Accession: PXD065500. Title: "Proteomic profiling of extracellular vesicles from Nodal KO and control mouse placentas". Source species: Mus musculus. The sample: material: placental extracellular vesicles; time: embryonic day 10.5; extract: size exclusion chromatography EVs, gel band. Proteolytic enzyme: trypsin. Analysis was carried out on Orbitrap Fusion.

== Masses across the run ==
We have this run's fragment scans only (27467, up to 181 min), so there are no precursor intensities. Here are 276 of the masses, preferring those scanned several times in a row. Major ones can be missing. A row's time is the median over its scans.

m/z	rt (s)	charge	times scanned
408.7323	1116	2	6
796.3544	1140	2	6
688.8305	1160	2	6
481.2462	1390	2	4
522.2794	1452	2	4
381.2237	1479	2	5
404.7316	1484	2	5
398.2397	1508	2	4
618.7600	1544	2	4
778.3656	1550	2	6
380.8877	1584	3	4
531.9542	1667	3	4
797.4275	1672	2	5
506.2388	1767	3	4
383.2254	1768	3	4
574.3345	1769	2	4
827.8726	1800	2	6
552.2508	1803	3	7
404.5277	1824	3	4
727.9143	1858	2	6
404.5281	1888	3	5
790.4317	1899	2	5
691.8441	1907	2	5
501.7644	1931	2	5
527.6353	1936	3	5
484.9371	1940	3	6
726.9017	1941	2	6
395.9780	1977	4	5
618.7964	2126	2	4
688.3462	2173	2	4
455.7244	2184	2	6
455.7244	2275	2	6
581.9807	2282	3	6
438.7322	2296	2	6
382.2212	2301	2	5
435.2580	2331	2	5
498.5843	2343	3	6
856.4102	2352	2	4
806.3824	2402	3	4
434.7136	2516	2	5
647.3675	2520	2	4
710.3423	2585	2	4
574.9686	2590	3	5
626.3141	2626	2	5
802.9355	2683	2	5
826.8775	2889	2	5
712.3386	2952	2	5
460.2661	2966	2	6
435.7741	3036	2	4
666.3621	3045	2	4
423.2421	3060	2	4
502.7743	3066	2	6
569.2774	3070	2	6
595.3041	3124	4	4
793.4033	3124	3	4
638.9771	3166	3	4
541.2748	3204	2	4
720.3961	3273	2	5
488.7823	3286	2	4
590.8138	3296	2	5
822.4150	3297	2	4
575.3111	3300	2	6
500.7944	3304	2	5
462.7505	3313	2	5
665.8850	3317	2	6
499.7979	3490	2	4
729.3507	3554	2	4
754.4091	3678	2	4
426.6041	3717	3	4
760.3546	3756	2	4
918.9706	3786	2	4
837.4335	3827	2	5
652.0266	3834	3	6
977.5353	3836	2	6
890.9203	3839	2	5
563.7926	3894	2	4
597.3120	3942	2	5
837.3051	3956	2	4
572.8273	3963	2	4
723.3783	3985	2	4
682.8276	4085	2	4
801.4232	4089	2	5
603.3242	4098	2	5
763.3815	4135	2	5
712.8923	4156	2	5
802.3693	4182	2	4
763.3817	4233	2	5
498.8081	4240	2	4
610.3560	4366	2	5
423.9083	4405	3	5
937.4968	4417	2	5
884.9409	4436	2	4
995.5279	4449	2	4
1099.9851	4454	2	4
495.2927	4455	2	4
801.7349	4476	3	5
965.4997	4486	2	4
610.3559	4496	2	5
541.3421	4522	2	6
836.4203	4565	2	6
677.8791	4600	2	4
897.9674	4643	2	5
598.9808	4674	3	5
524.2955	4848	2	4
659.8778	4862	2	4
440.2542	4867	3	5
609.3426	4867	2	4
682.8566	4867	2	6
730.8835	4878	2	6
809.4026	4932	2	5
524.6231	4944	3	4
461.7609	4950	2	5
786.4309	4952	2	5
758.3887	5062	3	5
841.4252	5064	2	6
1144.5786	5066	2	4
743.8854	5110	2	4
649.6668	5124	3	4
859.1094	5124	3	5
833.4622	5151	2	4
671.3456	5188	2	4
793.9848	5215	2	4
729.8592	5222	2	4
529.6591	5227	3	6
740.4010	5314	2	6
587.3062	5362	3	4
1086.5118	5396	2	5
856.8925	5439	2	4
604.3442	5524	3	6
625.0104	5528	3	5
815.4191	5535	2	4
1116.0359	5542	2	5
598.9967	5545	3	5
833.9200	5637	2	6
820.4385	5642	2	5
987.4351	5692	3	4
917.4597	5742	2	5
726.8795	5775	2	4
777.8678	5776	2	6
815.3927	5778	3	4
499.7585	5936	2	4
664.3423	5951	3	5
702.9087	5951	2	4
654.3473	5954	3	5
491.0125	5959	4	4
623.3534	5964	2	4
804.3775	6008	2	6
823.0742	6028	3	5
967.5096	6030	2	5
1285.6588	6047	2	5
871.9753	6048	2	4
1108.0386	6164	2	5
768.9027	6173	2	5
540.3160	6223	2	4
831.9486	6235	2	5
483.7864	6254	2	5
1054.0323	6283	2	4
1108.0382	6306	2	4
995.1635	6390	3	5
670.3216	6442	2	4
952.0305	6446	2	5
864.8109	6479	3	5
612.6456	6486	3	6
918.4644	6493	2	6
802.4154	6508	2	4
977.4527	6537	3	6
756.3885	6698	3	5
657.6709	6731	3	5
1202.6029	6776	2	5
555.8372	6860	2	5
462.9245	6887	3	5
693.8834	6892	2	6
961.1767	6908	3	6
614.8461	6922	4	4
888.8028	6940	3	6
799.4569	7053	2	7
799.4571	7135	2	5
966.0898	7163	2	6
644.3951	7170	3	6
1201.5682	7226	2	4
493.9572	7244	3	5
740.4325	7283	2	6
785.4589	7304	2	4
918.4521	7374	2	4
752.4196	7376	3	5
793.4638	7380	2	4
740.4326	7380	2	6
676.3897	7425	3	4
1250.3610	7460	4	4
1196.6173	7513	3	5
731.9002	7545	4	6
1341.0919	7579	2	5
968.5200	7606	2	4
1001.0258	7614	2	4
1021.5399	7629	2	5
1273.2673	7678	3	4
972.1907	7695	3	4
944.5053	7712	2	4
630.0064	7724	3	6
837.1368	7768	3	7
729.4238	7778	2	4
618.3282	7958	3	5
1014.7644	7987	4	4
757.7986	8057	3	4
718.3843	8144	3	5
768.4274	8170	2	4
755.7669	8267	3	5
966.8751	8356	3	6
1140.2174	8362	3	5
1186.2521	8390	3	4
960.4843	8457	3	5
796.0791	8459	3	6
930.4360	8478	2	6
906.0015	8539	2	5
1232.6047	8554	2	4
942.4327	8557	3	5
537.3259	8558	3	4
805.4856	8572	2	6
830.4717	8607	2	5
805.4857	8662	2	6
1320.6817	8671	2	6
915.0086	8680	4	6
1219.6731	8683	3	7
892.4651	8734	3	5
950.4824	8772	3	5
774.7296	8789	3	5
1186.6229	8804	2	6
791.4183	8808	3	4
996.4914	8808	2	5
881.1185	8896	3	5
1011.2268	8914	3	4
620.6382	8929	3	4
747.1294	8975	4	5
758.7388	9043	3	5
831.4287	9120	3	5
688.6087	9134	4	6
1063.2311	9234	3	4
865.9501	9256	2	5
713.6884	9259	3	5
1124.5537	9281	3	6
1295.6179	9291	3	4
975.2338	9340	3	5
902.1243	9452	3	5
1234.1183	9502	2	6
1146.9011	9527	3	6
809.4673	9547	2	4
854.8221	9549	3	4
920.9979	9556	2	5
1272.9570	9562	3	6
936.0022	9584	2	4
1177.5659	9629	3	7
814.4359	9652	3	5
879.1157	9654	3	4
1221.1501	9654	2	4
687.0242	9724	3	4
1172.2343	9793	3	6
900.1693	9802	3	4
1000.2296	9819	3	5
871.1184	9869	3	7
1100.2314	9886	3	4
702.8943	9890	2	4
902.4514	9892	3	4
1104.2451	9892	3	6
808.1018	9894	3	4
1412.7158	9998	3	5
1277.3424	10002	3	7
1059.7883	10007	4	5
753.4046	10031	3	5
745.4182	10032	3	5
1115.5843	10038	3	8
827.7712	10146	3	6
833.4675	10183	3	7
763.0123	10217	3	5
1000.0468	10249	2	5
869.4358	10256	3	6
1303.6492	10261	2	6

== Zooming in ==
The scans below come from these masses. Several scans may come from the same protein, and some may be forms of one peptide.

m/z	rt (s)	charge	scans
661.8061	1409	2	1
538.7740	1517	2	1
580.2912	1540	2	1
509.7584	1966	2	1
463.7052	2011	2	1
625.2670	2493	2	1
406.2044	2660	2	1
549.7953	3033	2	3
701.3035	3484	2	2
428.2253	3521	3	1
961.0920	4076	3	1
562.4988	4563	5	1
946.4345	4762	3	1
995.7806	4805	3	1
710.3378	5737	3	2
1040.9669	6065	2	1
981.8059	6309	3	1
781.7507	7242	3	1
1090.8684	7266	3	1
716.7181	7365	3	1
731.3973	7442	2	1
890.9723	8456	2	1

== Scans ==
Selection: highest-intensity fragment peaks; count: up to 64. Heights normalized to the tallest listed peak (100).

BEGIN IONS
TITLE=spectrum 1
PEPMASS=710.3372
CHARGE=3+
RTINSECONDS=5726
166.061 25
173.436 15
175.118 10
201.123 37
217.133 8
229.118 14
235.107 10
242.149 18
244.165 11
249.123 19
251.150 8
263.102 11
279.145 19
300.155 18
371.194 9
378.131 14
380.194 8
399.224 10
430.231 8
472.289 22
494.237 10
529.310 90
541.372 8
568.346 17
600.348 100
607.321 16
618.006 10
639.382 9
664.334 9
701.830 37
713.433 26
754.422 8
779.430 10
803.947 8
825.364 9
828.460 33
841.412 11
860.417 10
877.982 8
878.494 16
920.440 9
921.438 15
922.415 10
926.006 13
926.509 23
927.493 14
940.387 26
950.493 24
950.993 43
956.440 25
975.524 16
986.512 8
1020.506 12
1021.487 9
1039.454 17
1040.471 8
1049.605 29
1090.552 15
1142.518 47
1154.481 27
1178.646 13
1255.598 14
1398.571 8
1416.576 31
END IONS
Identified fragments: y6 = 600.348, y5 = 529.310, int(SI) = 201.123, y8 = 828.460, b12 = 1416.576, b10 = 1154.481, b8 = 940.387, y7 = 713.433, y4 = 472.289, int(DIA) = 300.155, int(IAG) = 242.149, b9 = 1039.454, b5 = 607.321, y9 = 975.524, y10 = 1090.552, int(DI) = 229.118, int(DFD) = 378.131, int(DF) = 263.102, y1 = 175.118, b4 = 494.237, int(DF-CO) = 235.107, b7 = 825.364, b3 = 380.194, b9 iso1 = 1040.471, int(HI) = 251.150, b12-H2O = 1398.571
Best candidate: EHINLGC[+58.0055]DVDFDIAGPSIR
Confidence: 90%

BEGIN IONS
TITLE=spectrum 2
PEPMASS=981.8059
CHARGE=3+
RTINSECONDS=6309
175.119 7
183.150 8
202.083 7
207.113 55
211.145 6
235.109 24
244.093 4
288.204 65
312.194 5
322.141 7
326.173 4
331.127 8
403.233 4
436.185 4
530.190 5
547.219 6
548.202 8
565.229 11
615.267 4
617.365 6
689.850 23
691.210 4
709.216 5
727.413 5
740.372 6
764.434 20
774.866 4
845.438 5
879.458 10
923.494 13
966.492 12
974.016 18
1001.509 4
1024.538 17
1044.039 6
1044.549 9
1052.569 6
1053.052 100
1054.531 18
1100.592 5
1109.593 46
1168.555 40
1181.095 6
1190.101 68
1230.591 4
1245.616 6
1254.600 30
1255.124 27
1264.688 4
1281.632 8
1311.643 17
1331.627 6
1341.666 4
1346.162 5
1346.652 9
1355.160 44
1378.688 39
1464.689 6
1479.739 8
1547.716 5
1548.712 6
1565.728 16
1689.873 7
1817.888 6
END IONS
Identified fragments: y19++ = 1053.052, y21++ = 1190.101, y2 = 288.204, a2 = 207.113, y20++ = 1109.593, y24++ = 1355.160, y10 = 1168.555, y12 = 1378.688, b2 = 235.109, y12++ = 689.850, y6 = 764.434, y17++ = 974.016, y18++ = 1024.538, y23++ = 1311.643, b14 = 1565.728, y16++ = 923.494, y8 = 966.492, b5 = 565.229, y7 = 879.458, y24-NH3++ = 1346.652, y19-H2O++ iso1 = 1044.549, int(SNE) = 331.127, y13 = 1479.739, int(PI-CO) = 183.150, b5-NH3 = 548.202, y11 = 1281.632, int(SN) = 202.083, y15 = 1689.873, b3 = 322.141, y1 = 175.119, y5 = 617.365, y21-H2O++ = 1181.095, y19-H2O++ = 1044.039, b5-H2O = 547.219, y22-H2O++ = 1245.616, b13 = 1464.689, y13++ = 740.372, int(PI) = 211.145, b14-NH3 = 1548.712, y15++ = 845.438, int(PIT) = 312.194, y20-H2O++ = 1100.592, b14-H2O = 1547.716, b6-NH3 = 709.216, y24-H2O++ = 1346.162, int(PID) = 326.173, int(PIDSSD) = 615.267, int(NE) = 244.093, y3 = 403.233, b4 = 436.185
Best candidate: SFSNEC[+58.0055]LGTTRPITPIDSSDFTLDIR
Confidence: 90%

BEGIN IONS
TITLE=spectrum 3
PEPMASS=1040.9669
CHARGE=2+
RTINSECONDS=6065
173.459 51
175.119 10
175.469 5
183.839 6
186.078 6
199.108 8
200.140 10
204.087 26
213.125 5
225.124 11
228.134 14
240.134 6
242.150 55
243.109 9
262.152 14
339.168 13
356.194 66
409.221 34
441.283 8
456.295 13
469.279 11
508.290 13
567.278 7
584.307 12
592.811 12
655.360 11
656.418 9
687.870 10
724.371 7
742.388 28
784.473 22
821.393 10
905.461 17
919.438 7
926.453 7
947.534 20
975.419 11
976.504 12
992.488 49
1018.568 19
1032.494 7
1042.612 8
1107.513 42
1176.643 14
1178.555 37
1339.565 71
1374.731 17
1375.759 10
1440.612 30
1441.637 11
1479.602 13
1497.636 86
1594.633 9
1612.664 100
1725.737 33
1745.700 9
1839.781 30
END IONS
Identified fragments: y14 = 1612.664, y13 = 1497.636, b12 = 1339.565, b3 = 356.194, b2 = 242.150, y8 = 992.488, y9 = 1107.513, y10 = 1178.555, y3 = 409.221, y15 = 1725.737, y12 = 1440.612, y16 = 1839.781, y7 = 905.461, int(NL) = 228.134, y2 = 262.152, y4 = 508.290, b3-NH3 = 339.168, b5 = 584.307, y12 iso1 = 1441.637, b2-NH3 = 225.124, y5 = 655.360, b4 = 469.279, int(NL-CO) = 200.140, y1 = 175.119, int(QN) = 243.109, a4 = 441.283, b5-NH3 = 567.278, b7-H2O = 724.371
Best candidate: LQNLDGTC[+58.0055]ADSYSFVFSR
Confidence: 90%

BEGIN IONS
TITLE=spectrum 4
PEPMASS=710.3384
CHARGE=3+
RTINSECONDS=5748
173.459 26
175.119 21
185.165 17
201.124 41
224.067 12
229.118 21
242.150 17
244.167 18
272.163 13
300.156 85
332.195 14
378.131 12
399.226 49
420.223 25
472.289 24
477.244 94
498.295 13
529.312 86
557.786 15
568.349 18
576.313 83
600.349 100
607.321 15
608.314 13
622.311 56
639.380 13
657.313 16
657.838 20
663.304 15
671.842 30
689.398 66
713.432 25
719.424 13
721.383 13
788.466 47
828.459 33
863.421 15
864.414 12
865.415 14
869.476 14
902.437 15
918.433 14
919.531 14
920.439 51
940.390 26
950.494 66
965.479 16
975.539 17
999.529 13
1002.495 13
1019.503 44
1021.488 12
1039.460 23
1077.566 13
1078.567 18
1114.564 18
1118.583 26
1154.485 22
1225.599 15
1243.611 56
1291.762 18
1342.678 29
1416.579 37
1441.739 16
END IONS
The same precursor as scan 1 and at about the same time. Shared peaks include that scan's b12, y1, y4, y5, y6, y7, y8 and y9.
Identified fragments: y6 = 600.349, y5 = 529.312, int(DIA) = 300.156, b12 = 1416.579, y8 = 828.459, b8 = 940.390, y7 = 713.432, y4 = 472.289, b9 = 1039.460, b10 = 1154.485, y1 = 175.119, int(IAG) = 242.150, y9 = 975.539, b5 = 607.321, int(DFD) = 378.131
Best candidate: EHINLGC[+58.0055]DVDFDIAGPSIR
Confidence: 90%

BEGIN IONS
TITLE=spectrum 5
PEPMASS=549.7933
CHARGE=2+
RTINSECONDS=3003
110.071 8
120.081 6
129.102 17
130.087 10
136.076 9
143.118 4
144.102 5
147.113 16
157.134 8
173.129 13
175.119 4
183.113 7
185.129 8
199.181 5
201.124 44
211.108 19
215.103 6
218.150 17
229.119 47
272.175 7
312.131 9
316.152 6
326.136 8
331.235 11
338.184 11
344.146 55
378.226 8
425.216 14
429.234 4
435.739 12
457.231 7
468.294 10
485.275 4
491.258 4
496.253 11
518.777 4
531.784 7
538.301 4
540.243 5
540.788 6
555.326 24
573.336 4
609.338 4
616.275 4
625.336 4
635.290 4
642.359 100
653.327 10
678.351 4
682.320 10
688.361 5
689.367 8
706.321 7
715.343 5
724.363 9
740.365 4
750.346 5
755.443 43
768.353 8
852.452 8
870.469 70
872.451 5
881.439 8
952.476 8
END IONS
Identified fragments: y1-H2O = 129.102, y1 = 147.113, y1-NH3 = 130.087, b9 = 952.476, immonium H = 110.071, parent-H2O++ = 540.788
Best candidate: ITEISPHSSK
Confidence: 60%

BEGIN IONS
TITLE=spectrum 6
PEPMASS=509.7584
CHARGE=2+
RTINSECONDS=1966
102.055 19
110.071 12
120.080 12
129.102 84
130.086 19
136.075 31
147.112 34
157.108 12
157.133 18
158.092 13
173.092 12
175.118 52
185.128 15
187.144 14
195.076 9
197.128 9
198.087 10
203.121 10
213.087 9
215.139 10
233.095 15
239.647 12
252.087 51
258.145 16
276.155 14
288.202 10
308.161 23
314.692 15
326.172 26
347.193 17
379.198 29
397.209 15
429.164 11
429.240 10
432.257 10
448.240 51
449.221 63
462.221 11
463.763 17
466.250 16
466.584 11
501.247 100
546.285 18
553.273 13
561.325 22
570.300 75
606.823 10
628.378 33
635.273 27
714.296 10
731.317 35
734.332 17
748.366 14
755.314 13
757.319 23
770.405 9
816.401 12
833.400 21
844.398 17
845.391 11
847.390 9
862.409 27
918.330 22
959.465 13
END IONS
Identified fragments: parent-NH3++ = 501.247, b5 = 570.300, y3 = 449.221, y1 = 175.118, b6 = 731.317, y7 = 862.409, y5 = 635.273, b7 = 844.398, y6 = 748.366, y1-NH3 = 158.092, b5-NH3 = 553.273, a7 = 816.401, y1-H2O = 157.108, y7-NH3 = 845.391, y2 = 288.202, b6-NH3 = 714.296
Best candidate: RNLADC[+58.0055]LR
Confidence: 90%

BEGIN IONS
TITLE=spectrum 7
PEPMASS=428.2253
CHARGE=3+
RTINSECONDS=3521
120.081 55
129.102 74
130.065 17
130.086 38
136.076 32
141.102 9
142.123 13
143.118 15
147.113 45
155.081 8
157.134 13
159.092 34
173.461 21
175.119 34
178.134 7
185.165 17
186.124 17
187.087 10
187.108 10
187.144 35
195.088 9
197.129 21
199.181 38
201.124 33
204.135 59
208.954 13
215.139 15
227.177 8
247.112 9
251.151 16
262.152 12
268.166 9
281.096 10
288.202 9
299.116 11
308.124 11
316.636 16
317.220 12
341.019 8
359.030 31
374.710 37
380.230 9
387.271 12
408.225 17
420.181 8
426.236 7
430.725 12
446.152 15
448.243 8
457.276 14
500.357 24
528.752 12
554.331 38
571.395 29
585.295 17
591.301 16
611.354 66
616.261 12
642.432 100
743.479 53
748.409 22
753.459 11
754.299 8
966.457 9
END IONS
Identified fragments: y1-H2O = 129.102, y7 = 611.354, y2 = 204.135, immonium F = 120.081, y1 = 147.113, a2 = 199.181, y6 = 554.331, y1-NH3 = 130.086, y8++ = 374.710, y8 = 748.409, y2-H2O = 186.124, int(PPGVG) = 408.225, y11++ = 585.295, int(C[+58.0055]FH) = 446.152, y5 = 457.276, y10++ = 528.752, y2-NH3 = 187.108, b2 = 227.177, y9++ = 448.243
Best candidate: ILC[+58.0055]FHGPPGVGK
Confidence: 90%

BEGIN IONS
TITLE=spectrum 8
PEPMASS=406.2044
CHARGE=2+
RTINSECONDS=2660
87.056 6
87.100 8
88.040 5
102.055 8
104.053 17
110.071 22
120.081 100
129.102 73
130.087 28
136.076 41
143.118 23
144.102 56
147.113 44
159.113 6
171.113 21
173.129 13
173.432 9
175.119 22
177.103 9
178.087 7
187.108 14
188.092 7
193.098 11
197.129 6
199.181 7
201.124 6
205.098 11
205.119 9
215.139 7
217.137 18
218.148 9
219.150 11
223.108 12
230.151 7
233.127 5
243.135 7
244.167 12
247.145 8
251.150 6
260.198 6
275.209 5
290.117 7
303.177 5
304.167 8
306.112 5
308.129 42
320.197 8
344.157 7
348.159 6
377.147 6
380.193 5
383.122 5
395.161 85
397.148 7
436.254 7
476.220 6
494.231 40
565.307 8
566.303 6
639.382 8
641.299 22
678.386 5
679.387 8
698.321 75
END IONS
Identified fragments: immonium F = 120.081, y3 = 395.161, y6 = 698.321, y1-H2O = 129.102, y1 = 147.113, y2 = 308.129, y4 = 494.231, y1-NH3 = 130.087, a2 = 143.118, y5 = 641.299, b2 = 171.113, int(VS) = 187.108, int(GF) = 205.098, int(FV-CO) = 219.150, int(GF-CO) = 177.103, int(FV) = 247.145, int(GFV) = 304.167, y2-H2O = 290.117, int(VS-CO) = 159.113, y4-H2O = 476.220, y3-H2O = 377.147
Best candidate: LGFVSC[+58.0055]K
Confidence: 90%

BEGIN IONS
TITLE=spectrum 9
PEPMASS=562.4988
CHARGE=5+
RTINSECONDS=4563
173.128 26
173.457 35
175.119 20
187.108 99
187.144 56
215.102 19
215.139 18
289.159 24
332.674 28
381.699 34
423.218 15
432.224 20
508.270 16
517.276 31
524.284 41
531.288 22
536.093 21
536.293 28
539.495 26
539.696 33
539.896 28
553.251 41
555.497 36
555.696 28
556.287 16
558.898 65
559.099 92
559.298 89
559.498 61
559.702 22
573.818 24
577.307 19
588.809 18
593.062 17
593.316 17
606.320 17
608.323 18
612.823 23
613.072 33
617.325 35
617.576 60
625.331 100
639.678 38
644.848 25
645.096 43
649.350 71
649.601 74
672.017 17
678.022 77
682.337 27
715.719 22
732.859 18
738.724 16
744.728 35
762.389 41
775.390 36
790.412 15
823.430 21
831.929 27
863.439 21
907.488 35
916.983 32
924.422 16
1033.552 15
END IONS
Identified fragments: y5 = 625.331, a2 = 187.108, parent-NH3^5 = 559.099, b5-H2O = 559.298, y18+++ = 678.022, b18+++ = 649.350, parent-H2O^5 = 558.898, int(LT-CO) = 187.144, y6 = 762.389, y4 = 524.284, y17+++ = 639.678, b14++ = 775.390, y20+++ = 744.728, y6++ = 381.699, y24^5 iso1 = 539.696, b17++ = 916.983, y9++ = 517.276, y24^5 iso2 = 539.896, b6++ = 332.674, b15++ = 831.929, y24^5 = 539.495, b5++ = 289.159, y10++ = 573.818, y19+++ = 715.719, y7 = 863.439, y1 = 175.119, y7++ = 432.224, b5 = 577.307, b2 = 215.102, int(LT) = 215.139, y9-H2O++ = 508.270, y9 = 1033.552, y21+++ = 790.412
Best candidate: DVKPHSLDGLRSDELLGLTHTYSVR
Confidence: 99%

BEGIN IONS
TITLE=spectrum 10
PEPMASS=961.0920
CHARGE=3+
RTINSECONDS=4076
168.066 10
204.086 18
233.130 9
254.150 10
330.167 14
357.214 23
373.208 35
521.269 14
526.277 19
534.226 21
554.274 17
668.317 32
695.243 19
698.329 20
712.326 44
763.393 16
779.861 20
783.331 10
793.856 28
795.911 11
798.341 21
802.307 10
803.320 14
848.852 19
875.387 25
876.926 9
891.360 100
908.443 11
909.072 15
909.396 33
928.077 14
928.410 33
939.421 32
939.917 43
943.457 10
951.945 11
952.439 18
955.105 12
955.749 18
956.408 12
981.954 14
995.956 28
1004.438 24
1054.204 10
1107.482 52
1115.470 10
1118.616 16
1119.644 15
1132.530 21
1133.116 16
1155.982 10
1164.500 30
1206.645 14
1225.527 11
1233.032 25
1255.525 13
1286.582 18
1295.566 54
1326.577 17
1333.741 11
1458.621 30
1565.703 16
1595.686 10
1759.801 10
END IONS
Identified fragments: y7 = 891.360, y10 = 1295.566, y17++ = 1107.482, b12++ = 712.326, b15++ iso1 = 939.917, y3 = 373.208, y22+++ iso1 = 928.410, y21+++ iso1 = 909.396, b15++ = 939.421, b6 = 668.317, y18++ = 1164.500, y11 = 1458.621, b13++ = 793.856, b16++ = 995.956, y19++ = 1233.032, b14++ = 875.387, y8 = 1004.438, y4 = 534.226, y12++ = 798.341, y5 = 695.243, a5 = 526.277, b11 = 1286.582, b5 = 554.274, y21+++ = 909.072, y22+++ = 928.077, y12 = 1595.686, y18-NH3++ = 1155.982, y9-NH3 = 1115.470, b3 = 254.150
Best candidate: VGPYHNPQETYHYYQLPVC[+58.0055]C[+58.0055]PEK
Confidence: 90%

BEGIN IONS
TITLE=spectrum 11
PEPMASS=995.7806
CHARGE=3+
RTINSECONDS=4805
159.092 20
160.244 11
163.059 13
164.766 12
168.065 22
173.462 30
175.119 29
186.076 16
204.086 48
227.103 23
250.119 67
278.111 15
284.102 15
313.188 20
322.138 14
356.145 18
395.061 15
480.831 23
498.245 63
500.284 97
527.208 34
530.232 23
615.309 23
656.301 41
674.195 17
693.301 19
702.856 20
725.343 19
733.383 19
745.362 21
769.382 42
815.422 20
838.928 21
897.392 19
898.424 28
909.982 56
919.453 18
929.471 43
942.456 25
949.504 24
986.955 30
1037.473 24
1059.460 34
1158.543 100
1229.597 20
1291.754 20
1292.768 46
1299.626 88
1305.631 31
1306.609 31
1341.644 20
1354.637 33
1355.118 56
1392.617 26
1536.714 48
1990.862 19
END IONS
Identified fragments: y10 = 1158.543, a2 = 250.119, y9++ = 498.245, y25++ iso1 = 1355.118, y14 = 1536.714, y7 = 769.382, y6 = 656.301, y25++ = 1354.637, y11 = 1305.631, y1 = 175.119, y8 = 898.424, y12 = 1392.617, y19++ = 1037.473, b18 = 1990.862, b2 = 278.111, int(SSF) = 322.138
Best candidate: NYPQGQHSPPDDIGSSFYPELGSYSSR
Confidence: 90%

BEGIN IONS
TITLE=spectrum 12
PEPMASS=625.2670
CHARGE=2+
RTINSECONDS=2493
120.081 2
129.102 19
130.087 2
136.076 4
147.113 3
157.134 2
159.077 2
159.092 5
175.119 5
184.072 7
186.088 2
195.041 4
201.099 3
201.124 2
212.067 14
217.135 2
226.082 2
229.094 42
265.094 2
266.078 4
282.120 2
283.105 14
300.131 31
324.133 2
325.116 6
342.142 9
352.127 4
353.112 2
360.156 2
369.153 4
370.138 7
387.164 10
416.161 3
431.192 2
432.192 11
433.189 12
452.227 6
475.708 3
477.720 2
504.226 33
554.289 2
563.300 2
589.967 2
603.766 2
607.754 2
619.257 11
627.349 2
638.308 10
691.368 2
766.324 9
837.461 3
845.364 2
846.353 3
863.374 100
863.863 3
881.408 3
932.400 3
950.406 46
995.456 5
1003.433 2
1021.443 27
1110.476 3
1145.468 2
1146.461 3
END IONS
Identified fragments: y7 = 863.374, y8 = 950.406, b2 = 229.094, y4 = 504.226, b3 = 300.131, y9 = 1021.443, b3-NH3 = 283.105, b2-NH3 = 212.067, y3 = 433.189, y7++ = 432.192, y5 = 619.257, b4 = 387.164, y6 = 766.324, b4-NH3 = 370.138, y1 = 175.119, b4-H2O = 369.153, a2 = 201.099, y8++ = 475.708, y7-NH3 = 846.353, y3-NH3 = 416.161, y8-H2O = 932.400, int(PFD) = 360.156, int(NA) = 186.088, y7-H2O = 845.364, b3-H2O = 282.120, int(PFDA) = 431.192, immonium F = 120.081, int(AS) = 159.077, y9-H2O = 1003.433
Best candidate: NNASPFDAPC[+58.0055]R
Confidence: 90%

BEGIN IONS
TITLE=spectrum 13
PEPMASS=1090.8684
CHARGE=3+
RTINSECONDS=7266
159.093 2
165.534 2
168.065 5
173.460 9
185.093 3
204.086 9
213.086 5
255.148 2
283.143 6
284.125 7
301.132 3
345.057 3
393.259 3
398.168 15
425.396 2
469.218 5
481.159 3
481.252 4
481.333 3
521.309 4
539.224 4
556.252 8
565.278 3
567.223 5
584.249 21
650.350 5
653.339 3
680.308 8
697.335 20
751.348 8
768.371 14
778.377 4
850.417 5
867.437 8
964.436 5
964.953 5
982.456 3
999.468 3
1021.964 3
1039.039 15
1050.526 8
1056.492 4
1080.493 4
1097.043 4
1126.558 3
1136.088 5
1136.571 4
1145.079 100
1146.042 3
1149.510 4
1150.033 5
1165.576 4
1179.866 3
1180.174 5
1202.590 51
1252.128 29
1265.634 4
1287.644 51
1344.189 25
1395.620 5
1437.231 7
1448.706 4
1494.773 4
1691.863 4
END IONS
Identified fragments: y21++ = 1145.079, y22++ = 1202.590, y24++ = 1287.644, y23++ = 1252.128, y25++ = 1344.189, b5 = 584.249, b6 = 697.335, b4 = 398.168, y19++ = 1039.039, b7 = 768.371, a5 = 556.252, b6-NH3 = 680.308, b7-NH3 = 751.348, b8 = 867.437, y8 = 1050.526, y26++ = 1437.231, b3 = 284.125, int(PAN) = 283.143, b5-NH3 = 567.223, int(PANW) = 469.218, y21-H2O++ = 1136.088, b2 = 213.086, y5 = 650.350, b8-NH3 = 850.417, y21-NH3++ = 1136.571, y15 = 1691.863, y4 = 521.309, int(PANWLA) = 653.339, a2 = 185.093, b9 = 982.456, int(NW) = 301.132, y3 = 393.259, immonium W = 159.093
Best candidate: DPANWLAVDPDSGQITAAGILDREDEQFVK
Confidence: 99%

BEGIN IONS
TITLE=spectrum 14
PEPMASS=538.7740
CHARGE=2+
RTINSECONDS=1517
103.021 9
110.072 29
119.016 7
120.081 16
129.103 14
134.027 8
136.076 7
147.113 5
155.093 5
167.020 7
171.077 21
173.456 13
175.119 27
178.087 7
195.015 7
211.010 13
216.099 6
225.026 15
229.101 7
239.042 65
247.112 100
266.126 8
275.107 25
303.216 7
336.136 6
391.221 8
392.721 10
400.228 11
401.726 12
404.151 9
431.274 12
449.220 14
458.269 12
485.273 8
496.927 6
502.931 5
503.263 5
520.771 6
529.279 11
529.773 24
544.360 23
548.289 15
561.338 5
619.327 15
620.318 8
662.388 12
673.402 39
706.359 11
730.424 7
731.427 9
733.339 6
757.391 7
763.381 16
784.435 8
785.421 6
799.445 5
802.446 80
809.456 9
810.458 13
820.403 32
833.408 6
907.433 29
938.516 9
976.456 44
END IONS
Identified fragments: a2 = 247.112, y6 = 802.446, y5 = 673.402, y1 = 175.119, b2 = 275.107, parent-H2O++ = 529.773, y4 = 544.360, y6++ = 401.726, y3 = 431.274, y7++ = 458.269, y6-H2O++ = 392.721, b3 = 404.151, y6-H2O = 784.435, a1 = 134.027, y2 = 303.216, y6-NH3 = 785.421
Best candidate: C[+58.0055]LEELQKR
Confidence: 90%

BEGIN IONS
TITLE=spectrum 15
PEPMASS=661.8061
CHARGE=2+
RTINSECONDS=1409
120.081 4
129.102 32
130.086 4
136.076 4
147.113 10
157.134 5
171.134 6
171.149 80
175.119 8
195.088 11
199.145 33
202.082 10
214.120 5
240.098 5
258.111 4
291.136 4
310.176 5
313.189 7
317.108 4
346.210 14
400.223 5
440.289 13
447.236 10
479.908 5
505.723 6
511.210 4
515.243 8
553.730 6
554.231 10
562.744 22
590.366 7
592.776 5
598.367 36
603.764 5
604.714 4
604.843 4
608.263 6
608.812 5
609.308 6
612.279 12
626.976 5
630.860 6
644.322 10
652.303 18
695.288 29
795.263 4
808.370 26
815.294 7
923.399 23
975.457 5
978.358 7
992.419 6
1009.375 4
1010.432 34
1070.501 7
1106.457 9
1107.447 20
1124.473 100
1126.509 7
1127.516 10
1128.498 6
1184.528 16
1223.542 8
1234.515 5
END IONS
Identified fragments: y9 = 1124.473, a2 = 171.149, y8 = 1010.432, b2 = 199.145, y1-H2O = 129.102, y5 = 695.288, y6 = 808.370, y7 = 923.399, y9++ = 562.744, y9-NH3 = 1107.447, y10++ = 612.279, y9-NH3++ = 554.231, int(NS) = 202.082, y3 = 447.236, y1 = 147.113, y9-H2O = 1106.457, y10 = 1223.542, b5 = 515.243, b3 = 313.189, y8-H2O = 992.419, y8++ = 505.723, y9-H2O++ = 553.730, y4 = 608.263, b4 = 400.223, y2 = 310.176, int(VN) = 214.120, y10-NH3++ = 603.764, int(NSD) = 317.108, immonium Y = 136.076, y1-NH3 = 130.086
Best candidate: VVNSDISC[+58.0055]HYK
Confidence: 90%

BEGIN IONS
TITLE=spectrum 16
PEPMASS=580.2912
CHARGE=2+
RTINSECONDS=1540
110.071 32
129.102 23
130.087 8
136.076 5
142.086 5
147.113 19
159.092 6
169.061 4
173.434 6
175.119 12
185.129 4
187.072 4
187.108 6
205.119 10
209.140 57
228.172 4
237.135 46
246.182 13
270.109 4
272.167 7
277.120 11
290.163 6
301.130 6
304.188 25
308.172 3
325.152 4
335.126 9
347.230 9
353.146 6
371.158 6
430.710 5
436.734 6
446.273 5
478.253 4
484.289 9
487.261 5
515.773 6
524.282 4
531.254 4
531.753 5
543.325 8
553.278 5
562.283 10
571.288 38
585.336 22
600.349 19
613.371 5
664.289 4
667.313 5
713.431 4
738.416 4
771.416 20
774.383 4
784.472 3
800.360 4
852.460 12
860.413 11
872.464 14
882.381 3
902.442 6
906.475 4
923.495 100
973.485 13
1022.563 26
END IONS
Identified fragments: parent-H2O++ = 571.288, immonium H = 110.071, y1-H2O = 129.102, y5 = 585.336, y6 = 771.416, y1 = 147.113, y7 = 872.464, y3 = 347.230, y4 = 484.289, y1-NH3 = 130.087, b4-H2O = 371.158, immonium W = 159.092, y7++ = 436.734, y9++ = 515.773, y8++ = 487.261, b3-H2O = 270.109, b2 = 187.072, y8-H2O++ = 478.253, b2-H2O = 169.061, b8-H2O = 882.381
Best candidate: EGTTWTHSLK
Confidence: 99%

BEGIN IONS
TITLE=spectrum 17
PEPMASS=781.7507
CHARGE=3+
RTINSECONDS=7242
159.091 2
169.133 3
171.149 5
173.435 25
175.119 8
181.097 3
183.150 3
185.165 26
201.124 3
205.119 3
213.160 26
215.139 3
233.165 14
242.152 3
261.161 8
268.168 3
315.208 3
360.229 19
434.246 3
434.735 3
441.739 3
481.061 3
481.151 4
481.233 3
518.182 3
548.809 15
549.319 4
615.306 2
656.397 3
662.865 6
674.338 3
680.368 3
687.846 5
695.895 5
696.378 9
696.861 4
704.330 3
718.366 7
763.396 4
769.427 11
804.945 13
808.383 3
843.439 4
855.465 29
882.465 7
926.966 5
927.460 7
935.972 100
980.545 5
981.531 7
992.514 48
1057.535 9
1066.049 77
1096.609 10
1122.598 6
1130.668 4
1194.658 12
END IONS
Identified fragments: y16++ = 935.972, y18++ = 1066.049, y17++ = 992.514, y15++ = 855.465, a2 = 185.165, b2 = 213.160, b3 = 360.229, y9++ = 548.809, int(LF-CO) = 233.165, y14++ = 804.945, y13++ = 769.427, y9 = 1096.609, y18-NH3++ = 1057.535, y1 = 175.119, int(LF) = 261.161, y16-NH3++ = 927.460, y19++ = 1122.598, y11++ = 662.865, y16-H2O++ = 926.966, y9++ iso1 = 549.319, int(TI) = 215.139, y5 = 656.397, y7++ = 441.739
Best candidate: VLFIC[+58.0055]TANVIDTIPEPLRDR
Confidence: 90%

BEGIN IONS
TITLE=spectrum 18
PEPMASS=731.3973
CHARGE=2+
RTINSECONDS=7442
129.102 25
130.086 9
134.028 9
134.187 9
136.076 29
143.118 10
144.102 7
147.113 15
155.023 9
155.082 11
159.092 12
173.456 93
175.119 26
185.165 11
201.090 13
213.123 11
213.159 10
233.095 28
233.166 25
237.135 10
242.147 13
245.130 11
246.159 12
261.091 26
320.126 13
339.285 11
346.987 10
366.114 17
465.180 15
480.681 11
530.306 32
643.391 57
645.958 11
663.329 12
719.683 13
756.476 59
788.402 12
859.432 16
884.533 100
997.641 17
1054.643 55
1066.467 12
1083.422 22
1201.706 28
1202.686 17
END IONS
Identified fragments: y8 = 884.533, y7 = 756.476, y6 = 643.391, y10 = 1054.643, y5 = 530.306, y11 = 1201.706, a2 = 233.095, b2 = 261.091, y1 = 175.119, int(C[+58.0055]FG) = 366.114, b4 = 465.180, int(IQ) = 242.147, y2 = 246.159
Best candidate: VC[+58.0055]FGIQLLNAVAR
Confidence: 90%

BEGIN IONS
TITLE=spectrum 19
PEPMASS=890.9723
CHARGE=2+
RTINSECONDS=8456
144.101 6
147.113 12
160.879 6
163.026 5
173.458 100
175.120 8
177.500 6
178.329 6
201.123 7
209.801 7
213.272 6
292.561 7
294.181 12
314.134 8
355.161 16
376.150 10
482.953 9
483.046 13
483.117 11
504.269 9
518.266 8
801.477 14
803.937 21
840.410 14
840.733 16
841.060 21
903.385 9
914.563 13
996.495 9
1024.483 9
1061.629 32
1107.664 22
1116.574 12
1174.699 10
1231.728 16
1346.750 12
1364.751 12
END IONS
Identified fragments: y9 = 1061.629, y14++ = 803.937, y11 = 1231.728, y7 = 801.477, y8 = 914.563, y12 = 1346.750, y1 = 147.113, int(PYD) = 376.150, y10 = 1174.699, y4 = 504.269
Best candidate: SSPYDGLFIALLVEEK
Confidence: 99%

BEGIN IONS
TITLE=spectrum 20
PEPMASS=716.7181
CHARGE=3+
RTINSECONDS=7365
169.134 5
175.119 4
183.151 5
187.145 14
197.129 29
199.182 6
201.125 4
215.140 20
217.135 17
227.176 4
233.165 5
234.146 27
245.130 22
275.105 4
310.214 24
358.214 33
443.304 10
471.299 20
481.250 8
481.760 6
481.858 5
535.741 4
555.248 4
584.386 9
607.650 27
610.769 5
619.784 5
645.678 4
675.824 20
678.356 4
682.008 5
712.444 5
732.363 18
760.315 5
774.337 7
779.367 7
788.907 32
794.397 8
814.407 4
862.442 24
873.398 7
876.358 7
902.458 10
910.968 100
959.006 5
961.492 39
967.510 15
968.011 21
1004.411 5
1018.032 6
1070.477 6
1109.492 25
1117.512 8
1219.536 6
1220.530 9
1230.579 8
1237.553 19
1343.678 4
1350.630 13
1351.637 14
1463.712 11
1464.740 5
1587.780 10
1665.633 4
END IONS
Identified fragments: y16++ = 910.968, int(LPF) = 358.214, y14++ = 788.907, b2-H2O = 197.129, y2 = 234.146, y16+++ = 607.650, y10 = 1109.492, y15++ = 862.442, b3-H2O = 310.214, int(PF) = 245.130, y17++ iso1 = 968.011, b2 = 215.140, int(LPFL) = 471.299, y12++ = 675.824, y11 = 1237.553, y13++ = 732.363, int(PF-CO) = 217.135, y17++ = 967.510, a2 = 187.145, y12 iso1 = 1351.637, y12 = 1350.630, y13 = 1463.712, y16-NH3++ = 902.458, int(PFLLL) = 584.386, y11-NH3 = 1220.530, y11-H2O = 1219.536, y18++ = 1018.032, int(LL-CO) = 199.182, int(PFLLLQ) = 712.444, y11-NH3++ = 610.769, int(LC[+58.0055]) = 275.105, y10++ = 555.248, int(LL) = 227.176
Best candidate: LTLPFLLLQGSADRLC[+58.0055]DSK
Confidence: 90%

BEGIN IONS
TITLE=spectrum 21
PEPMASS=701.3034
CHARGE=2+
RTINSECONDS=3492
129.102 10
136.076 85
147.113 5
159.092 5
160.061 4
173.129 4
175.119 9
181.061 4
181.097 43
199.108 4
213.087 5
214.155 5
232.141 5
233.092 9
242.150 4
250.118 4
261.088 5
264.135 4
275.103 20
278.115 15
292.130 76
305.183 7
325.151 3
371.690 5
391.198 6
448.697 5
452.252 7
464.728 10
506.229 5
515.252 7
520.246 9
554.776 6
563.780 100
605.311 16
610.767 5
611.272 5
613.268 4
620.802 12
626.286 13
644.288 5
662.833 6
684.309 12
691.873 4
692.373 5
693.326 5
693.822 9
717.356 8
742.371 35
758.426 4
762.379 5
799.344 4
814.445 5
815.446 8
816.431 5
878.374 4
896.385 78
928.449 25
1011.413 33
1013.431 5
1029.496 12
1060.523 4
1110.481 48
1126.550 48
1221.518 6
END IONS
Identified fragments: immonium Y = 136.076, y8 = 896.385, b2 = 292.130, y10 = 1110.481, y9 = 1011.413, b2-NH3 = 275.103, y6 = 684.309, y1-H2O = 129.102, y4 = 452.252, y3 = 305.183, b3 = 391.198, y11-NH3 = 1221.518, y8++ = 448.697, y11-H2O++ iso1 = 611.272, y1 = 147.113, b4 = 506.229, y11-H2O++ = 610.767, int(DP) = 213.087, y5 = 613.268, a2 = 264.135, y8-H2O = 878.374
Best candidate: YQVDPDAC[+58.0055]FSAK
Confidence: 90%

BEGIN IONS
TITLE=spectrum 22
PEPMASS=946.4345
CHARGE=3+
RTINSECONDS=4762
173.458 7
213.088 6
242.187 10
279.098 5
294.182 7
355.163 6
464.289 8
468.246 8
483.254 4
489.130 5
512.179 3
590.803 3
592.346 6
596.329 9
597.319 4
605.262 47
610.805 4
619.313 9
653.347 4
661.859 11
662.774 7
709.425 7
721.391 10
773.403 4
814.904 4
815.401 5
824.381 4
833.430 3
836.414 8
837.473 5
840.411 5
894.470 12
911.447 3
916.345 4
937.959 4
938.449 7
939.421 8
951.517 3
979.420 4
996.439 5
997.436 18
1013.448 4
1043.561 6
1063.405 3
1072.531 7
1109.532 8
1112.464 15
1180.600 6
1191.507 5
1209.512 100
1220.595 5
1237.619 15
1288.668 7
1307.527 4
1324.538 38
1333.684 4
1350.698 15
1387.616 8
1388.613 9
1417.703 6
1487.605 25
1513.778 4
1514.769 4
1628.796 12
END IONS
Identified fragments: y10 = 1209.512, y10++ = 605.262, y11 = 1324.538, y12 = 1487.605, y8 = 997.436, y9 = 1112.464, b12 = 1237.619, b13 = 1350.698, b15 = 1628.796, y6 = 721.391, b2 = 242.187, b12++ = 619.313, y4 = 464.289, int(PEGAI) = 468.246, y7 = 836.414, y2 = 294.182, b7 = 709.425, y11++ = 662.774, b11 = 1180.600, y5 = 592.346, int(DP) = 213.088, int(PEGA) = 355.163, b12-NH3 = 1220.595, int(YD) = 279.098, b15++ iso1 = 815.401, y10-H2O = 1191.507, int(DPDC[+58.0055]) = 489.130, b14 iso1 = 1514.769, b13-NH3 = 1333.684, y8-H2O = 979.420, b15++ = 814.904, b12-NH3++ = 610.805, y11-NH3 = 1307.527, b14 = 1513.778, b9 = 951.517, b11++ = 590.803
Best candidate: IKPEGAIQNNDGLYDPDC[+58.0055]DEQGLFK
Confidence: 90%

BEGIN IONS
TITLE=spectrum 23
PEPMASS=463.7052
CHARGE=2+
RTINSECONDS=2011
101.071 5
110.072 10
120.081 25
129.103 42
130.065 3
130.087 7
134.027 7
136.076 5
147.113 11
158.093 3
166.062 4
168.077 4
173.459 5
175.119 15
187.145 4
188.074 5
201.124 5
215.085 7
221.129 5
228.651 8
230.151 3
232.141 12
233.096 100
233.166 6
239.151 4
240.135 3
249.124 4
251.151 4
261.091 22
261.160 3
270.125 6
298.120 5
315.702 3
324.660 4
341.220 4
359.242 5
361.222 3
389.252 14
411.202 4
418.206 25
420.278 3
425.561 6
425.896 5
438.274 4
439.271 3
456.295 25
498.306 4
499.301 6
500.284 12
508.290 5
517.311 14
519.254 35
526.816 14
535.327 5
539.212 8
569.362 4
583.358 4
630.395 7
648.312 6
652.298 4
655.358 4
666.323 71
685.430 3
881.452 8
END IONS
Identified fragments: a2 = 233.096, y6 = 666.323, y5 = 519.254, y4 = 418.206, immonium F = 120.081, b2 = 261.091, y1 = 175.119, y2 = 232.141, a1 = 134.027, y6-H2O = 648.312, int(FT-CO) = 221.129, int(FT) = 249.124, y6-H2O++ = 324.660, y1-NH3 = 158.093
Best candidate: C[+58.0055]VFTGEGR
Confidence: 90%

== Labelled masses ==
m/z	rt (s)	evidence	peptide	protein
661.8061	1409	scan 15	VVNSDISC[+58.0055]HYK	Pam
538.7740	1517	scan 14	C[+58.0055]LEELQKR	Psmb2
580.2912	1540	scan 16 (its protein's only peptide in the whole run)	EGTTWTHSLK	Lyset (rests on one peptide)
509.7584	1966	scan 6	RNLADC[+58.0055]LR	Psmb2
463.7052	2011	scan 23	C[+58.0055]VFTGEGR	Pam
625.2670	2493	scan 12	NNASPFDAPC[+58.0055]R	Tm9sf1
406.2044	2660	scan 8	LGFVSC[+58.0055]K	Yars1
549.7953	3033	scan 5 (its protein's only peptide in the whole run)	ITEISPHSSK (uncertain)	Il15ra, if the peptide is right (rests on one peptide)
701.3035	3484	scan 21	YQVDPDAC[+58.0055]FSAK	Vdac1
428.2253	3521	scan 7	ILC[+58.0055]FHGPPGVGK	Lonp1
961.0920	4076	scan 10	VGPYHNPQETYHYYQLPVC[+58.0055]C[+58.0055]PEK	Tm9sf1
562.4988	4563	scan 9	DVKPHSLDGLRSDELLGLTHTYSVR	Tm9sf1
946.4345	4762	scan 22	IKPEGAIQNNDGLYDPDC[+58.0055]DEQGLFK	Epcam
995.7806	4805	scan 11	NYPQGQHSPPDDIGSSFYPELGSYSSR	Manea
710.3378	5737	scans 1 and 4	EHINLGC[+58.0055]DVDFDIAGPSIR	Vdac1
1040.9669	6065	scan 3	LQNLDGTC[+58.0055]ADSYSFVFSR	Rbp4
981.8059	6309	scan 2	SFSNEC[+58.0055]LGTTRPITPIDSSDFTLDIR	Pam
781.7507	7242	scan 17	VLFIC[+58.0055]TANVIDTIPEPLRDR	Lonp1
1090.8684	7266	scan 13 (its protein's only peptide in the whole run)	DPANWLAVDPDSGQITAAGILDREDEQFVK	Cdh3 (rests on one peptide)
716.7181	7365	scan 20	LTLPFLLLQGSADRLC[+58.0055]DSK	Mgll
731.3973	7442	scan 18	VC[+58.0055]FGIQLLNAVAR	Mgll
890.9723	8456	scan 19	SSPYDGLFIALLVEEK	Manea

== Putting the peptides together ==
- Scans 1, 4 and 21: 2 peptides of Non-selective voltage-gated ion channel VDAC1 (Vdac1, Q60932). These scans cover residues 134-152 and 238-249 of its 296 residues.
- Scans 2, 15 and 23: 3 peptides of Peptidyl-glycine alpha-amidating monooxygenase (Pam, P97467). These scans cover residues 41-66, 219-229 and 292-299 of its 979 residues.
- Scans 6 and 14: 2 peptides of Proteasome subunit beta type-2 (Psmb2, Q9R1P3). These scans cover residues 86-93 and 163-170 of its 201 residues.
- Scans 7 and 17: 2 peptides of Lon protease homolog, mitochondrial (Lonp1, Q8CGK3). These scans cover residues 507-518 and 622-641 of its 949 residues.
- Scans 9, 10 and 12: 3 peptides of Transmembrane 9 superfamily member 1 (Tm9sf1, Q9DBU0). These scans cover residues 49-71, 183-207 and 436-446 of its 606 residues.
- Scans 11 and 19: 2 peptides of Glycoprotein endo-alpha-1,2-mannosidase (Manea, Q6NXH2). These scans cover residues 138-164 and 292-307 of its 462 residues.
- Scans 18 and 20: 2 peptides of Monoglyceride lipase (Mgll, O35678). These scans cover residues 207-219 and 227-245 of its 303 residues.